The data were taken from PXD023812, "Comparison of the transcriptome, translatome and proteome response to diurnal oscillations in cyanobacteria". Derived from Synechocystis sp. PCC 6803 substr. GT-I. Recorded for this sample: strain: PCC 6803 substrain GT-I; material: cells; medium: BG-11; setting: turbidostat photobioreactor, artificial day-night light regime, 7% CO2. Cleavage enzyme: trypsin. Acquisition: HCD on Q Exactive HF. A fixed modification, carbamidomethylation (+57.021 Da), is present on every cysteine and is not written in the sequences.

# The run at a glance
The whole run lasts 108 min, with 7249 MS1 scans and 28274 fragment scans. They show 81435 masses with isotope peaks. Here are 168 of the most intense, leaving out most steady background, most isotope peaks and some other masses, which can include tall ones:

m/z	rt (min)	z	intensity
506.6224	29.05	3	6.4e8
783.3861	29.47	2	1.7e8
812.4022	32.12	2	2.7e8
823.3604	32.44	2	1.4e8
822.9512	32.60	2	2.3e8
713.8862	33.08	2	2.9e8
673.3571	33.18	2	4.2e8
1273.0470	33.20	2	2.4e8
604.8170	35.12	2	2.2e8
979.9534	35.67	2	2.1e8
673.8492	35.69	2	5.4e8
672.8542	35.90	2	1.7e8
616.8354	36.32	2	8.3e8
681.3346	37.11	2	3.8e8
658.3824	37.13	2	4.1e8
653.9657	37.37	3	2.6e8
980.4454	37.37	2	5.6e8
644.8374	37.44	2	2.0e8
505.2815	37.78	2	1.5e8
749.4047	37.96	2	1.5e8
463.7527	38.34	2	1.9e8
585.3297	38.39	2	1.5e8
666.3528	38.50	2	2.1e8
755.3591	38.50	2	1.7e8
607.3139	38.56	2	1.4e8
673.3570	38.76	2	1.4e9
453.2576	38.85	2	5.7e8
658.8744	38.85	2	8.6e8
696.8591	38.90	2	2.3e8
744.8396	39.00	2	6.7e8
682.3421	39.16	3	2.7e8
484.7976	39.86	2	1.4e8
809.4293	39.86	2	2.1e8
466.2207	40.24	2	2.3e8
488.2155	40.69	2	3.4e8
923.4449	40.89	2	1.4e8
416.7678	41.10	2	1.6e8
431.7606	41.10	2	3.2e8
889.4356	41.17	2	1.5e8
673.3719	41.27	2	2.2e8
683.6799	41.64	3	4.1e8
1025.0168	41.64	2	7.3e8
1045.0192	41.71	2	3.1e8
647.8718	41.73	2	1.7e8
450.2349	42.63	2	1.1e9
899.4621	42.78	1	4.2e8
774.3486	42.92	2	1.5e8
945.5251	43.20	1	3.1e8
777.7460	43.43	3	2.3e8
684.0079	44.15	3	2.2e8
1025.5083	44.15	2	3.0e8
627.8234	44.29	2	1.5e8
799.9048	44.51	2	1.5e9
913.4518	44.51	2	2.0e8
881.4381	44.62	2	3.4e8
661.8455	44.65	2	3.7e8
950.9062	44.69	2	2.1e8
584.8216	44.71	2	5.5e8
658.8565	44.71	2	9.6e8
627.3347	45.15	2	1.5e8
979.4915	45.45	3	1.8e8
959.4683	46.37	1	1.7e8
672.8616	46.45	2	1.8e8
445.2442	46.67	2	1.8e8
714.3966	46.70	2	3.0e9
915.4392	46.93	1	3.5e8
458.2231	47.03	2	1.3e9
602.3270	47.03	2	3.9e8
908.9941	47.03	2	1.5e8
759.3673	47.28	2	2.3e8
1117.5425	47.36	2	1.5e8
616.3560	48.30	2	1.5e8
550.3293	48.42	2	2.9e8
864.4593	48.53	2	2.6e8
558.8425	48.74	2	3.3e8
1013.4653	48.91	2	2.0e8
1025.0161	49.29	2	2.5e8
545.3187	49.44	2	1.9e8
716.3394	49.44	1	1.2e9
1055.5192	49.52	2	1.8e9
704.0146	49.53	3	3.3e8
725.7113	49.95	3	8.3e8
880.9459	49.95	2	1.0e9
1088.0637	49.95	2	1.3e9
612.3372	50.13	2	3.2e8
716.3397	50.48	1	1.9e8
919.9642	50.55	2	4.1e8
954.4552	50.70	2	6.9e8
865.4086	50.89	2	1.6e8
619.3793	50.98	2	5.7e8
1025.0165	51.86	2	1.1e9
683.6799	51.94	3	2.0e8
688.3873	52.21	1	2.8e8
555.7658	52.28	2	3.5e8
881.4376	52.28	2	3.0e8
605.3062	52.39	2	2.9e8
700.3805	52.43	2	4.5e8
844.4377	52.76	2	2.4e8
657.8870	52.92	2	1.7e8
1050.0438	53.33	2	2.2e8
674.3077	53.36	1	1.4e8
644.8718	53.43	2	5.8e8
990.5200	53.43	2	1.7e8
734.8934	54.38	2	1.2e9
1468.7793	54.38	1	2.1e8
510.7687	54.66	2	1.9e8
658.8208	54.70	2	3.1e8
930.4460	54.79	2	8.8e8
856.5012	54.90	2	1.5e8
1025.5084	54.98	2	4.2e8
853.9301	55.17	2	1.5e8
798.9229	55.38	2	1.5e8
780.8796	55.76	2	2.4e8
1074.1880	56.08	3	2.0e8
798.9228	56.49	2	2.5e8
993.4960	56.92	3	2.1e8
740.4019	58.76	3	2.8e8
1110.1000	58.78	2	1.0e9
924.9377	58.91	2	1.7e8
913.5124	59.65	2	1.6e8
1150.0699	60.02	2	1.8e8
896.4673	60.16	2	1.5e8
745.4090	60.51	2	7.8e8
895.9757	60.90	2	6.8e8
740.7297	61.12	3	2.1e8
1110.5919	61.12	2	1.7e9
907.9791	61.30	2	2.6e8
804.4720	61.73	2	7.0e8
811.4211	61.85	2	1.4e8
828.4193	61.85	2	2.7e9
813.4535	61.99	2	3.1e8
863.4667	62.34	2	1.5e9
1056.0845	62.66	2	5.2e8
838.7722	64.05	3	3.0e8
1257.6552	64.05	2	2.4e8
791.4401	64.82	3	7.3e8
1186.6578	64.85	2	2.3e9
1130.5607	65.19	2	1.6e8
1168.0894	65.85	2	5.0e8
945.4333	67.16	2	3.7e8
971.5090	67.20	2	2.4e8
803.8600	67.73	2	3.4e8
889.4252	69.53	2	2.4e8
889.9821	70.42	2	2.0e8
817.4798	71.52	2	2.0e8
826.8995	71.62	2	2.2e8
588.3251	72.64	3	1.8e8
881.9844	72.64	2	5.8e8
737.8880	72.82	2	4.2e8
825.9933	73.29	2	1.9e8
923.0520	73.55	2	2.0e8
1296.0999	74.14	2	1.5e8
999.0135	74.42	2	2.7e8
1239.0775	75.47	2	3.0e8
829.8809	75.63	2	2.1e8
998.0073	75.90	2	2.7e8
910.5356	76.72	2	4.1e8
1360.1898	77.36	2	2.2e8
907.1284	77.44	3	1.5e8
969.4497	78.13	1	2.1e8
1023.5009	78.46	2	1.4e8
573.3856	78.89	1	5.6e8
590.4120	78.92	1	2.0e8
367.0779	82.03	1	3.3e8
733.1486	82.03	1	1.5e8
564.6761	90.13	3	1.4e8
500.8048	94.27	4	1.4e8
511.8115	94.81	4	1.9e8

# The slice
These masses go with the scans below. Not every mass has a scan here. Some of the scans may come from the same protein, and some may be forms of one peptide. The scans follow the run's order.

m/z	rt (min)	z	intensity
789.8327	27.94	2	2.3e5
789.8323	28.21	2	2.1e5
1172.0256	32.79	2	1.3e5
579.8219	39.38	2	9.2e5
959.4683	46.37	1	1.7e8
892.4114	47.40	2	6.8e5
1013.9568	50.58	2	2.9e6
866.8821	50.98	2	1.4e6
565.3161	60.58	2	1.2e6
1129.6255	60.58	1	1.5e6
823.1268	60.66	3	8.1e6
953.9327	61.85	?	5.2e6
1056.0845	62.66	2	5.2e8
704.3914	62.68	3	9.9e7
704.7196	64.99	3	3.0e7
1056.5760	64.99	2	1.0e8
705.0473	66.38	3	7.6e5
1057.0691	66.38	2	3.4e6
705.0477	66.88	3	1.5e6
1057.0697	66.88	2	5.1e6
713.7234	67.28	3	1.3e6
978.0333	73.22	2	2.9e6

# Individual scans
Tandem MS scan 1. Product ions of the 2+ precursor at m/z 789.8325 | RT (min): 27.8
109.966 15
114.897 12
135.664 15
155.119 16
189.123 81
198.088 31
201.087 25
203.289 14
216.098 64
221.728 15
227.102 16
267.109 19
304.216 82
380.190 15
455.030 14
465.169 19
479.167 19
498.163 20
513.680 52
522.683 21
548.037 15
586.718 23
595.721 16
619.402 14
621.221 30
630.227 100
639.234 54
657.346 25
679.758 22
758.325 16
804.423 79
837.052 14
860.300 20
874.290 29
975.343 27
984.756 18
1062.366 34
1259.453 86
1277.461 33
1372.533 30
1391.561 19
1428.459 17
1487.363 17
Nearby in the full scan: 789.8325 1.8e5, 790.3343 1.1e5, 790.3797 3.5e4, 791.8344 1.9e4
Ions assigned:
* 189.123 = y2
* 267.109 = b2
* 874.290 = b7
* 975.343 = b8
* 1062.366 = b9
* 595.721 = b10++
* 1277.461 = b11
* 639.234 = b11++
* 465.169 = b4-H2O
* 479.167 = b8-H2O++
* 522.683 = b9-H2O++
* 586.718 = b10-H2O++
* 1259.453 = b11-H2O
* 630.227 = b11-H2O++
* 1372.533 = b12-H2O
* 198.088 = internal SQ-H2O
* 216.098 = internal SQ
Possible peptides:
1) EHESEDM[Oxidation]TSQSLVA (near certain)
From: Uncharacterized protein sll0944 (sll0944, P77971)

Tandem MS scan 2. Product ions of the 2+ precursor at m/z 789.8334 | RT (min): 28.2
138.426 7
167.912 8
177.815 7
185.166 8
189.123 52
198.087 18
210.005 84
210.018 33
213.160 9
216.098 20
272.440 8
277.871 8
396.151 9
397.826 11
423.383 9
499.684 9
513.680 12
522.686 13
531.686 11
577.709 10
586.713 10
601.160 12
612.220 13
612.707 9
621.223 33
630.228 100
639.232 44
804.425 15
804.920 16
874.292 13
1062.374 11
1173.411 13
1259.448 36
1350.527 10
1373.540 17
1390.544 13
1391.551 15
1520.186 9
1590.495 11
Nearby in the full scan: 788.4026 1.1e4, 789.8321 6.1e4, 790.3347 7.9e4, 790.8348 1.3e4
Same precursor as scan 1 and at about the same time. Recurring here: scan 1's b7, b9, b11++ and y2.
Ions assigned:
* 189.123 = y2
* 396.151 = b3
* 612.220 = b5
* 874.292 = b7
* 1062.374 = b9
* 531.686 = b9++
* 639.232 = b11++
* 1390.544 = b12
* 522.686 = b9-H2O++
* 1173.411 = b10-NH3
* 586.713 = b10-H2O++
* 1259.448 = b11-H2O
* 630.228 = b11-H2O++
* 185.166 = internal LV-CO
* 198.087 = internal SQ-H2O
* 213.160 = internal LV
* 216.098 = internal SQ
* 1391.551 = b12 isotope
Possible peptides:
1) EHESEDM[Oxidation]TSQSLVA (very likely)
From: Uncharacterized protein sll0944 (sll0944, P77971)

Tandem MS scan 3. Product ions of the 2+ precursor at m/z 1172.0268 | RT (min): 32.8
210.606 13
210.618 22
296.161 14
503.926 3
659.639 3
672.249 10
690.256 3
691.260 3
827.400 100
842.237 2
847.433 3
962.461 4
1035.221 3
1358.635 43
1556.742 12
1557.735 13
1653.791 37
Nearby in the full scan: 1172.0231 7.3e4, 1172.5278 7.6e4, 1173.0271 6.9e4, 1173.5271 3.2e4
Ions assigned: none made
Possible peptides: not identified

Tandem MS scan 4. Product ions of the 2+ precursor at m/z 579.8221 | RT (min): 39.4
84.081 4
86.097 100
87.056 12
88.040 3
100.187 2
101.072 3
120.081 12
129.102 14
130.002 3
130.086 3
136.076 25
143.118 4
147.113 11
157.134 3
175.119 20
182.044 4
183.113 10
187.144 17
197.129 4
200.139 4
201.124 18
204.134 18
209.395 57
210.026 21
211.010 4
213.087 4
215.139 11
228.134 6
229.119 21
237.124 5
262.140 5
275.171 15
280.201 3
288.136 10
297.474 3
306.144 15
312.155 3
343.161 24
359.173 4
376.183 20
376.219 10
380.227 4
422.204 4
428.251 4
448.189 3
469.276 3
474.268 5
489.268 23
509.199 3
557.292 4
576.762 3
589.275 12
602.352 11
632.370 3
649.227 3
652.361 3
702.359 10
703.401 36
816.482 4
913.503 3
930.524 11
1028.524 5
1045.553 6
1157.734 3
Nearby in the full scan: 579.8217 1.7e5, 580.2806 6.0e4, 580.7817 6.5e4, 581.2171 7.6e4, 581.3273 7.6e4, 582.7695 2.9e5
Ions assigned:
* 147.113 = y1
* 262.140 = y2
* 376.183 = y3
* 489.268 = y4
* 602.352 = y5
* 703.401 = y6
* 816.482 = y7
* 930.524 = y8
* 1045.553 = y9
* 229.119 = b2
* 343.161 = b3
* 557.292 = b5
* 129.102 = y1-H2O
* 130.086 = y1-NH3
* 913.503 = y8-NH3
* 1028.524 = y9-NH3
* 652.361 = b6-H2O
* 201.124 = a2
* 187.144 = internal LT-CO
* 197.129 = internal LT-H2O
* 200.139 = internal NL-CO
* 215.139 = internal LT
* 228.134 = internal NL
* 84.081 = K-NH3 immonium
* 86.097 = L/I immonium
* 87.056 = N immonium
* 88.040 = D immonium
Possible peptides:
1) LDNLTIINDK (near certain)
From: Slr1395 protein (slr1395, P73187)

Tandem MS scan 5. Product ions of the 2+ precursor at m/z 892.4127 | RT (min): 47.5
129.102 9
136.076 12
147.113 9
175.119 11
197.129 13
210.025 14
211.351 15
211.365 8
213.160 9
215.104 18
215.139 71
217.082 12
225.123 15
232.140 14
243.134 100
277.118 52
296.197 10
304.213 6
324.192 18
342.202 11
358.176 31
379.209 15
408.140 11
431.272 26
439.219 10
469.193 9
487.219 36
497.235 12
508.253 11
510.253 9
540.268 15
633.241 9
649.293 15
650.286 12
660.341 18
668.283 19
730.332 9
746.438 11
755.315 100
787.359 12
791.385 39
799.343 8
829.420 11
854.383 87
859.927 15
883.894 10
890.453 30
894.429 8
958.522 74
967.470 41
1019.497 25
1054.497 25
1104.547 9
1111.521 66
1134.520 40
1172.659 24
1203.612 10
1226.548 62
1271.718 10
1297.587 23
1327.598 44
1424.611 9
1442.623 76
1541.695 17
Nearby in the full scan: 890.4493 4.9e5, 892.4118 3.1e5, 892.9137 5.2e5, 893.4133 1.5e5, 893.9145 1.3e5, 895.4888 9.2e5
Ions assigned:
* 175.119 = y1
* 232.140 = y2
* 379.209 = y3
* 508.253 = y4
* 668.283 = y5
* 755.315 = y6
* 854.383 = y7
* 967.470 = y8
* 1054.497 = y9
* 1111.521 = y10
* 1226.548 = y11
* 1327.598 = y12
* 1442.623 = y13
* 1541.695 = y14
* 243.134 = b2
* 342.202 = b3
* 730.332 = b7
* 1424.611 = y13-H2O
* 225.123 = b2-H2O
* 324.192 = b3-H2O
* 439.219 = b4-H2O
* 540.268 = b5-H2O
* 799.343 = b8-H2O
* 215.139 = a2
* 883.894 = precursor-NH3++
* 213.160 = internal LV
* 215.104 = internal VD
* 217.082 = internal DT
* 277.118 = internal EF
Possible peptides:
1) ELVDTDGSIVSCEFGR (near certain)
From: Sll0325 protein (sll0325, Q55634)

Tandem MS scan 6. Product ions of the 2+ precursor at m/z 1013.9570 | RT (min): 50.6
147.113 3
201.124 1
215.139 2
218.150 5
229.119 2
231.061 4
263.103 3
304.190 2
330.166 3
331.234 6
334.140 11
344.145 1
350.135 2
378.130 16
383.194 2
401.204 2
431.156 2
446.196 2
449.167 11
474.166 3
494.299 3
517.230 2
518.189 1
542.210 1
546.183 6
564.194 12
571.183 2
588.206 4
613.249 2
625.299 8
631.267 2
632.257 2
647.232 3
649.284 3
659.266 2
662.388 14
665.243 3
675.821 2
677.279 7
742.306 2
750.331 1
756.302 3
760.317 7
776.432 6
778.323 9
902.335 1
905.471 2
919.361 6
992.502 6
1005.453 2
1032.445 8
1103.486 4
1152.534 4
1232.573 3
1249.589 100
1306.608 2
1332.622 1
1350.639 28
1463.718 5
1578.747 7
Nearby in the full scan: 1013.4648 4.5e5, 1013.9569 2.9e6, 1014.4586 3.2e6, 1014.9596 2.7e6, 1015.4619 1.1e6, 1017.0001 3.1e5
Ions assigned: none made
Possible peptides: no reliable match

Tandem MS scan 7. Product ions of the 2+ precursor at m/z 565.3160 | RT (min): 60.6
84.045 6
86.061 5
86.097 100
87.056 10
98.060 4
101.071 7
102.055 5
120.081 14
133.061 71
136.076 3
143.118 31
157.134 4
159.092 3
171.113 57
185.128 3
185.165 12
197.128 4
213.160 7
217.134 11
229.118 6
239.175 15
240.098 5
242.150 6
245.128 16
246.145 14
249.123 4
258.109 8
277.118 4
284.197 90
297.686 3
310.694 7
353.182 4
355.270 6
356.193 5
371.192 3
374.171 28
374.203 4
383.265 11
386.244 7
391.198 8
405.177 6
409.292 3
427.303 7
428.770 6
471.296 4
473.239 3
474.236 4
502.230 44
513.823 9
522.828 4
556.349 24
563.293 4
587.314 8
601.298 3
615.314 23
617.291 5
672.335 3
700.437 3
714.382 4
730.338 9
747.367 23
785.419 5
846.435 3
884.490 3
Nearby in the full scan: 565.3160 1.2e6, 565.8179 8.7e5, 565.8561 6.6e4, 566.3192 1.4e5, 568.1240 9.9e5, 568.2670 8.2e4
Ions assigned:
* 133.061 = y1
* 246.145 = y2
* 374.203 = y3
* 747.367 = y6
* 846.435 = y7
* 171.113 = b2
* 284.197 = b3
* 383.265 = b4
* 884.490 = b8
* 229.118 = y2-NH3
* 356.193 = y3-H2O
* 730.338 = y6-NH3
* 143.118 = a2
* 355.270 = a4
* 185.165 = internal VI-CO
* 197.128 = internal VP
* 213.160 = internal VI
* 217.134 = internal PF-CO
* 240.098 = internal EQ-H2O
* 242.150 = internal QL
* 245.128 = internal PF
* 249.123 = internal FE-CO
* 258.109 = internal EQ
* 277.118 = internal FE
* 353.182 = internal EQL-H2O
* 371.192 = internal EQL
* 374.171 = internal PFE
* 405.177 = internal FEQ
* 473.239 = internal VPFE
* 502.230 = internal PFEQ
* 615.314 = internal PFEQL
* 84.045 = E-H2O immonium
* 86.097 = L/I immonium
* 87.056 = N immonium
* 101.071 = Q immonium
* 102.055 = E immonium
* 120.081 = F immonium
Possible peptides:
1) AVIVPFEQLN (near certain)
From: Phycobilisome 32.1 kDa linker polypeptide, phycocyanin-associated, rod 1 (cpcC1, P73203)

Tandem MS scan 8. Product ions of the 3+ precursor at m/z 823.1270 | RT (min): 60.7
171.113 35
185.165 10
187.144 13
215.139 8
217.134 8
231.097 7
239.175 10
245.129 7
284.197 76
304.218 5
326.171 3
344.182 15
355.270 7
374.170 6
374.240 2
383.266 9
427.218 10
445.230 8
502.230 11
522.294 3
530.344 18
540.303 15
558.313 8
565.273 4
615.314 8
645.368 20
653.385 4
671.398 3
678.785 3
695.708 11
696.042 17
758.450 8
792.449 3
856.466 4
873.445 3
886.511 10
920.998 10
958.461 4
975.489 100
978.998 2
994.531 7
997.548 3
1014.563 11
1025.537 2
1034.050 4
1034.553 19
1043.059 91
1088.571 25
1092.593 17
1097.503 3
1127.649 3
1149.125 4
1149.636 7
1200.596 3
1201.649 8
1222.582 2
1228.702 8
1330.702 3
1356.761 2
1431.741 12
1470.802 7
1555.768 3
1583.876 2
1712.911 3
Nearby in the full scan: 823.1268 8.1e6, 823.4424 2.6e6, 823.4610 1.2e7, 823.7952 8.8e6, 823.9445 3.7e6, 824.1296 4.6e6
Compared with scan 7, the neutral mass is about 1337.74 Da heavier. Recurring here: scan 7's b2, b3 and b4. Moved by the same mass: scan 7's y1 to 1470.802 (y13 here), y2 to 1583.876 (y14 here).
Ions assigned:
* 374.240 = y4
* 530.344 = y5
* 645.368 = y6
* 758.450 = y7
* 886.511 = y8
* 1014.563 = y9
* 1127.649 = y10
* 1228.702 = y11
* 1356.761 = y12
* 1470.802 = y13
* 1583.876 = y14
* 792.449 = y14++
* 920.998 = y16++
* 994.531 = y17++
* 1043.059 = y18++
* 1092.593 = y19++
* 1149.125 = y20++
* 171.113 = b2
* 284.197 = b3
* 383.266 = b4
* 997.548 = y9-NH3
* 1034.050 = y18-H2O++
* 1034.553 = y18-NH3++
* 355.270 = a4
* 187.144 = internal TL-CO
* 215.139 = internal TL
* 217.134 = internal PF-CO
* 245.129 = internal PF
* 374.170 = internal PFE
* 502.230 = internal PFEQ
* 615.314 = internal PFEQL
* 1149.636 = y20++ isotope
Possible peptides:
1) AVIVPFEQLNQTLQQIN[Deamidated]RLGGK (near certain)
From: Phycobilisome 32.1 kDa linker polypeptide, phycocyanin-associated, rod 1 (cpcC1, P73203)

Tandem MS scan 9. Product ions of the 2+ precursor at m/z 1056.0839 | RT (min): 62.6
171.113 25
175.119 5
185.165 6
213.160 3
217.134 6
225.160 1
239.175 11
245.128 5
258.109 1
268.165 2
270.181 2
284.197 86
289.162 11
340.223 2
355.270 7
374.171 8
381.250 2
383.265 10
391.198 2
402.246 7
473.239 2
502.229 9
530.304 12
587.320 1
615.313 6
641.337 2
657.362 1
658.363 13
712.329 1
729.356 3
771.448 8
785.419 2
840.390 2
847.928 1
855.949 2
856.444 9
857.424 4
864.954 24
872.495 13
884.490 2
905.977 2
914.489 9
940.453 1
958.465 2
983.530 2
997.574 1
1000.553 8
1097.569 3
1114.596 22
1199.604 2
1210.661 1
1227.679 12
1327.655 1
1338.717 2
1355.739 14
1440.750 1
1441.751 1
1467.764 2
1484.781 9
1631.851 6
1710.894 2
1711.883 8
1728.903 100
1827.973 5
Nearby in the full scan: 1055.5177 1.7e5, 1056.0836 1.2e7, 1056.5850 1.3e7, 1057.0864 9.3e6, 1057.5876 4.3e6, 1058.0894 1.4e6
Against scan 7, the neutral mass is about 981.54 Da heavier. Recurring here: scan 7's b2, b3, b4 and b8. Shifted by that mass: that scan's y1 to 1114.596 (y9 here), y2 to 1227.679 (y10 here), y3 to 1355.739 (y11 here), y6 to 1728.903 (y14 here), y7 to 1827.973 (y15 here).
Ions assigned:
* 175.119 = y1
* 289.162 = y2
* 402.246 = y3
* 530.304 = y4
* 658.363 = y5
* 771.448 = y6
* 872.495 = y7
* 1000.553 = y8
* 1114.596 = y9
* 1227.679 = y10
* 1355.739 = y11
* 1484.781 = y12
* 1631.851 = y13
* 1728.903 = y14
* 864.954 = y14++
* 1827.973 = y15
* 914.489 = y15++
* 171.113 = b2
* 284.197 = b3
* 383.265 = b4
* 884.490 = b8
* 997.574 = b9
* 641.337 = y5-NH3
* 983.530 = y8-NH3
* 1097.569 = y9-NH3
* 1210.661 = y10-NH3
* 1338.717 = y11-NH3
* 1467.764 = y12-NH3
* 1710.894 = y14-H2O
* 1711.883 = y14-NH3
* 855.949 = y14-H2O++
* 856.444 = y14-NH3++
* 905.977 = y15-NH3++
* 355.270 = a4
* 185.165 = internal VI-CO
* 213.160 = internal VI
* 217.134 = internal PF-CO
* 245.128 = internal PF
* 258.109 = internal EQ
* 374.171 = internal PFE
* 473.239 = internal VPFE
* 502.229 = internal PFEQ
* 615.313 = internal PFEQL
* 729.356 = internal PFEQLN
Possible peptides:
1) AVIVPFEQLNQTLQQINR (near certain)
From: Phycobilisome 32.1 kDa linker polypeptide, phycocyanin-associated, rod 1 (cpcC1, P73203)

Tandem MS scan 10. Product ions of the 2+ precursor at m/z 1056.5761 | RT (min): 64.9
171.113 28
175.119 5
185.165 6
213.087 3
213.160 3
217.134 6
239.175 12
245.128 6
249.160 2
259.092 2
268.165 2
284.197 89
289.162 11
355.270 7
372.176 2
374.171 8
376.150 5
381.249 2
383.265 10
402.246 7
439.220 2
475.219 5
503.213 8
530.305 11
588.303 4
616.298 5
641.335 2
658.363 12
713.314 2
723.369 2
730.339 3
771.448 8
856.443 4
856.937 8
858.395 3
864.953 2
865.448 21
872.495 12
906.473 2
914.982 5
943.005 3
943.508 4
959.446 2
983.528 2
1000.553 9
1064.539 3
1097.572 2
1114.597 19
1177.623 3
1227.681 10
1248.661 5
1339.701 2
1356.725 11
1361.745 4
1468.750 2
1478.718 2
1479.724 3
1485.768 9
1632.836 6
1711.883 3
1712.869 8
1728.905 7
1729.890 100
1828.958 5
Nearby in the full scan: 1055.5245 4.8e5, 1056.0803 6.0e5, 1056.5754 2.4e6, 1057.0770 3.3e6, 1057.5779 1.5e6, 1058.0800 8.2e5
Compared with scan 9, this peptide measures about 0.98 Da heavier. Shared peaks include that scan's y3, y4, y5, y6, y7, y8, y9 and y10. Moved by the same mass, divided by the ion's charge: scan 9's y11 to 1356.725, y12 to 1485.768, y13 to 1632.836, y14 to 1729.890, y14++ to 865.448.
Ions assigned:
* 175.119 = y1
* 289.162 = y2
* 402.246 = y3
* 530.305 = y4
* 658.363 = y5
* 771.448 = y6
* 872.495 = y7
* 1000.553 = y8
* 1114.597 = y9
* 1227.681 = y10
* 1356.725 = y11
* 1485.768 = y12
* 1632.836 = y13
* 1729.890 = y14
* 865.448 = y14++
* 1828.958 = y15
* 914.982 = y15++
* 171.113 = b2
* 284.197 = b3
* 383.265 = b4
* 641.335 = y5-NH3
* 983.528 = y8-NH3
* 1097.572 = y9-NH3
* 1339.701 = y11-NH3
* 1468.750 = y12-NH3
* 1711.883 = y14-H2O
* 1712.869 = y14-NH3
* 856.443 = y14-H2O++
* 856.937 = y14-NH3++
* 906.473 = y15-NH3++
* 355.270 = a4
* 185.165 = internal VI-CO
* 213.160 = internal VI
* 217.134 = internal PF-CO
* 245.128 = internal PF
* 259.092 = internal EQ[Deamidated]
* 372.176 = internal EQ[Deamidated]L
* 374.171 = internal PFE
* 503.213 = internal PFEQ[Deamidated]
* 616.298 = internal PFEQ[Deamidated]L
* 730.339 = internal PFEQ[Deamidated]LN
Possible peptides:
1) AVIVPFEQ[Deamidated]LNQTLQQINR (near certain)
From: Phycobilisome 32.1 kDa linker polypeptide, phycocyanin-associated, rod 1 (cpcC1, P73203)

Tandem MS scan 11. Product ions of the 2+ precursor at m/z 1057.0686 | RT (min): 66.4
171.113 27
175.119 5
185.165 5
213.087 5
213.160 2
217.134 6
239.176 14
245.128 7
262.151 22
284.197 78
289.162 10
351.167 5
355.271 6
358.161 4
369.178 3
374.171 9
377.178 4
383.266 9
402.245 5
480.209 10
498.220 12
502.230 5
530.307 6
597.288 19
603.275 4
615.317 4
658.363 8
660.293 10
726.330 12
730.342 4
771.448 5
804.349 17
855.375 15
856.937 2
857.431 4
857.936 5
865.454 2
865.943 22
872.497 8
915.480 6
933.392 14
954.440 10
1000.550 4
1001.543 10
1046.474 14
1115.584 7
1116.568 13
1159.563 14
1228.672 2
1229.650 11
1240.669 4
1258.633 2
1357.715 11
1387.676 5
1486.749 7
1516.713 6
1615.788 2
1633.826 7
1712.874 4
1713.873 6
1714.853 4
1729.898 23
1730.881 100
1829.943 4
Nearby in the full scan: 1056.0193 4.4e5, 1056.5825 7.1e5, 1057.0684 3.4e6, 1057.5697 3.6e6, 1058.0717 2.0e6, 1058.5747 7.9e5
Relative to scan 10, this peptide measures about 0.99 Da heavier. The peaks in common include scan 10's b4, y1, y2, y3, y4, y5, y6 and y7. Moved by the same mass: that scan's y8 to 1001.543, y11 to 1357.715, y12 to 1486.749, y13 to 1633.826, y14 to 1730.881.
Ions assigned:
* 175.119 = y1
* 289.162 = y2
* 402.245 = y3
* 530.307 = y4
* 658.363 = y5
* 771.448 = y6
* 872.497 = y7
* 1001.543 = y8
* 1116.568 = y9
* 1229.650 = y10
* 1357.715 = y11
* 1486.749 = y12
* 1633.826 = y13
* 1730.881 = y14
* 865.943 = y14++
* 1829.943 = y15
* 915.480 = y15++
* 171.113 = b2
* 284.197 = b3
* 383.266 = b4
* 1615.788 = y13-H2O
* 1712.874 = y14-H2O
* 856.937 = y14-H2O++
* 857.431 = y14-NH3++
* 355.271 = a4
* 185.165 = internal VI-CO
* 213.160 = internal VI
* 217.134 = internal PF-CO
* 245.128 = internal PF
* 358.161 = internal LN[Deamidated]Q[Deamidated]
* 374.171 = internal PFE
* 502.230 = internal PFEQ
* 615.317 = internal PFEQL
* 730.342 = internal PFEQLN[Deamidated]
* 857.936 = y14-NH3++ isotope
* 1713.873 = y14-H2O isotope
Possible peptides:
1) AVIVPFEQLN[Deamidated]Q[Deamidated]TLQQINR (very likely)
From: Phycobilisome 32.1 kDa linker polypeptide, phycocyanin-associated, rod 1 (cpcC1, P73203)

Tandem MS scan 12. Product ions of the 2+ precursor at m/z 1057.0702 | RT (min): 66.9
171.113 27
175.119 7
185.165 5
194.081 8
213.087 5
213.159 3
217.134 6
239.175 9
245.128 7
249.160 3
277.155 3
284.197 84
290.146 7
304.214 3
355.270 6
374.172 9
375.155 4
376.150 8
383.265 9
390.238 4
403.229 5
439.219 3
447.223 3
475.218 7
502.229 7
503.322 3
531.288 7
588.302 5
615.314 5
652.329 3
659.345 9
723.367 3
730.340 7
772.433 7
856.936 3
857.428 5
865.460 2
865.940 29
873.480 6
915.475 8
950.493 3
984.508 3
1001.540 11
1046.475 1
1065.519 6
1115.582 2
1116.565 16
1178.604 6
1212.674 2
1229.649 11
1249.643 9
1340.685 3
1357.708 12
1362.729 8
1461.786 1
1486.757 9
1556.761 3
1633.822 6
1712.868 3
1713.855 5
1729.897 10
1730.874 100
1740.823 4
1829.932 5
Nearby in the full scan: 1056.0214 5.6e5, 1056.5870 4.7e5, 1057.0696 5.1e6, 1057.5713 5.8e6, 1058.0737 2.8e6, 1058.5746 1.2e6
The same precursor as scan 11. A modification may sit on another residue here, which would move the fragments between the two sites. Shared peaks include scan 11's y10, y11, y12, y13, y14, y14++, y15 and y15++.
Ions assigned:
* 175.119 = y1
* 290.146 = y2
* 403.229 = y3
* 531.288 = y4
* 659.345 = y5
* 772.433 = y6
* 873.480 = y7
* 1001.540 = y8
* 1116.565 = y9
* 1229.649 = y10
* 1357.708 = y11
* 1486.757 = y12
* 1633.822 = y13
* 1730.874 = y14
* 865.940 = y14++
* 1829.932 = y15
* 915.475 = y15++
* 171.113 = b2
* 284.197 = b3
* 383.265 = b4
* 984.508 = y8-NH3
* 1340.685 = y11-NH3
* 1712.868 = y14-H2O
* 1713.855 = y14-NH3
* 856.936 = y14-H2O++
* 857.428 = y14-NH3++
* 355.270 = a4
* 185.165 = internal VI-CO
* 213.159 = internal VI
* 217.134 = internal PF-CO
* 245.128 = internal PF
* 374.172 = internal PFE
* 502.229 = internal PFEQ
* 615.314 = internal PFEQL
* 730.340 = internal PFEQLN[Deamidated]
Possible peptides:
1) AVIVPFEQLN[Deamidated]QTLQQIN[Deamidated]R (near certain)
From: Phycobilisome 32.1 kDa linker polypeptide, phycocyanin-associated, rod 1 (cpcC1, P73203)

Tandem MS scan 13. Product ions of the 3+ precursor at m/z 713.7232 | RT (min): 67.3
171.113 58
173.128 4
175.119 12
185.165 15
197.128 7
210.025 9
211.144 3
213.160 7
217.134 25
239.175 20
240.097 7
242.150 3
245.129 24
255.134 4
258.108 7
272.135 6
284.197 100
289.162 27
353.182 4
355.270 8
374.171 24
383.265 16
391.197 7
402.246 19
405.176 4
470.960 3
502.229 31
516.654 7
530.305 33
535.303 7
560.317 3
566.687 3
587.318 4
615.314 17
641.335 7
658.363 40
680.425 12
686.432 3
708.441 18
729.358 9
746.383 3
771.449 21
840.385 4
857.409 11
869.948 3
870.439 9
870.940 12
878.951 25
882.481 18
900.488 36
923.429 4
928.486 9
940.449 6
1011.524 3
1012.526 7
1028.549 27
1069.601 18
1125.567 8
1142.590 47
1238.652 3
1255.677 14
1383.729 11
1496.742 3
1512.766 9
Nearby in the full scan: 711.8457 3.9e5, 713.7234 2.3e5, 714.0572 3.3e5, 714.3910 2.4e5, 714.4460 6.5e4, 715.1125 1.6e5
Against scan 9, the neutral mass is about 27.99 Da heavier. Shared peaks include scan 9's b3, b4, y1, y2, y3, y4, y5 and y6. Moved by the same mass: that scan's y7 to 900.488, y8 to 1028.549, y9 to 1142.590, y10 to 1255.677, y11 to 1383.729.
Ions assigned:
* 175.119 = y1
* 289.162 = y2
* 402.246 = y3
* 530.305 = y4
* 658.363 = y5
* 771.449 = y6
* 900.488 = y7
* 1028.549 = y8
* 1142.590 = y9
* 1255.677 = y10
* 1383.729 = y11
* 1512.766 = y12
* 878.951 = y14++
* 928.486 = y15++
* 171.113 = b2
* 284.197 = b3
* 383.265 = b4
* 272.135 = y2-NH3
* 641.335 = y5-NH3
* 882.481 = y7-H2O
* 1011.524 = y8-NH3
* 1125.567 = y9-NH3
* 1238.652 = y10-NH3
* 869.948 = y14-H2O++
* 870.439 = y14-NH3++
* 355.270 = a4
* 185.165 = internal VI-CO
* 197.128 = internal VP
* 213.160 = internal VI
* 217.134 = internal PF-CO
* 240.097 = internal EQ-H2O
* 242.150 = internal QL
* 245.129 = internal PF
* 258.108 = internal EQ
* 374.171 = internal PFE
* 405.176 = internal FEQ
* 502.229 = internal PFEQ
* 615.314 = internal PFEQL
* 729.358 = internal PFEQLN
* 870.940 = y14-NH3++ isotope
Possible peptides:
1) AVIVPFEQLNQT[Formyl]LQQINR (very likely)
From: Phycobilisome 32.1 kDa linker polypeptide, phycocyanin-associated, rod 1 (cpcC1, P73203)

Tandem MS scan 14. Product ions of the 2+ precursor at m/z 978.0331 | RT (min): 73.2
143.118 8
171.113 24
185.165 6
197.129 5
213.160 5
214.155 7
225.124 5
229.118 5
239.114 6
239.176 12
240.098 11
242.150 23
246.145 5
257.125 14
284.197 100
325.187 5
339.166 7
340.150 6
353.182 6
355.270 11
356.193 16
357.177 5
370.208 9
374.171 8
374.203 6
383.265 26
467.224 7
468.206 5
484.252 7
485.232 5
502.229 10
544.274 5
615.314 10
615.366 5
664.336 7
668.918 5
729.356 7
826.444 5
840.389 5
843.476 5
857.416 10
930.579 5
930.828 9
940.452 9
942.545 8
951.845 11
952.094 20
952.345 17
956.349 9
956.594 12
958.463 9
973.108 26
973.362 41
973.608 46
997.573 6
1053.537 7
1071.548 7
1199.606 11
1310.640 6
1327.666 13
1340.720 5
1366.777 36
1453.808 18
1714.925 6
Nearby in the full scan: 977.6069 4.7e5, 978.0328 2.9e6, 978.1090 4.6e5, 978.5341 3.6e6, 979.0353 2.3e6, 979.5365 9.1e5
Compared with scan 9, the neutral mass is about 156.10 Da lighter. The peaks in common include that scan's b2, b3, b4 and b9. Shifted by that mass: scan 9's y3 to 246.145 (y2 here), y4 to 374.203 (y3 here).
Ions assigned:
* 246.145 = y2
* 374.203 = y3
* 171.113 = b2
* 284.197 = b3
* 383.265 = b4
* 997.573 = b9
* 1340.720 = b12
* 1453.808 = b13
* 229.118 = y2-NH3
* 356.193 = y3-H2O
* 357.177 = y3-NH3
* 484.252 = y4-H2O
* 485.232 = y4-NH3
* 826.444 = y7-H2O
* 143.118 = a2
* 355.270 = a4
* 370.208 = internal LQQ
* 374.171 = internal PFE
* 502.229 = internal PFEQ
* 615.314 = internal PFEQL
* 729.356 = internal PFEQLN
Possible peptides:
1) AVIVPFEQLNQTLQQIN (near certain)
From: Phycobilisome 32.1 kDa linker polypeptide, phycocyanin-associated, rod 1 (cpcC1, P73203)

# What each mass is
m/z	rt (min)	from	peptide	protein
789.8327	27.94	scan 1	EHESEDM[Oxidation]TSQSLVA	sll0944
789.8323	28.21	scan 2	EHESEDM[Oxidation]TSQSLVA	sll0944
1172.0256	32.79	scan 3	not assigned	-
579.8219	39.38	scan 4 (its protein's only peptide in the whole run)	LDNLTIINDK	Slr1395 protein (P73187) (rests on one peptide)
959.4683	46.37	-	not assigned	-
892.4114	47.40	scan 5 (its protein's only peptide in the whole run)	ELVDTDGSIVSCEFGR	Sll0325 protein (Q55634) (rests on one peptide)
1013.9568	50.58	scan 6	not assigned	-
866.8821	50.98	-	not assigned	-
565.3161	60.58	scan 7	AVIVPFEQLN	cpcC1
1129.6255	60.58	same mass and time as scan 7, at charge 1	AVIVPFEQLN	cpcC1
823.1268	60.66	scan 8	AVIVPFEQLNQTLQQIN[Deamidated]RLGGK	cpcC1
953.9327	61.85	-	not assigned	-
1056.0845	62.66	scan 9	AVIVPFEQLNQTLQQINR	cpcC1
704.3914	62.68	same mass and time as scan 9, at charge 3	AVIVPFEQLNQTLQQINR	cpcC1
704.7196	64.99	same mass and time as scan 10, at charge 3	AVIVPFEQ[Deamidated]LNQTLQQINR	cpcC1
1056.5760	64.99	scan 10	AVIVPFEQ[Deamidated]LNQTLQQINR	cpcC1
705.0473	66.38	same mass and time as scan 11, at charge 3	AVIVPFEQLN[Deamidated]Q[Deamidated]TLQQINR	cpcC1
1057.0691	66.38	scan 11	AVIVPFEQLN[Deamidated]Q[Deamidated]TLQQINR	cpcC1
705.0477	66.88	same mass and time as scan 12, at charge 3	AVIVPFEQLN[Deamidated]QTLQQIN[Deamidated]R	cpcC1
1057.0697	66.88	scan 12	AVIVPFEQLN[Deamidated]QTLQQIN[Deamidated]R	cpcC1
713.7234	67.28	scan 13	AVIVPFEQLNQT[Formyl]LQQINR	cpcC1
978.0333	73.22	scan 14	AVIVPFEQLNQTLQQIN	cpcC1

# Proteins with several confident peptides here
- Scans 7, 8, 9, 10, 11, 12, 13 and 14: 4 peptides of Phycobilisome 32.1 kDa linker polypeptide, phycocyanin-associated, rod 1 (cpcC1, P73203). These scans cover residues 260-281 of its 291 residues.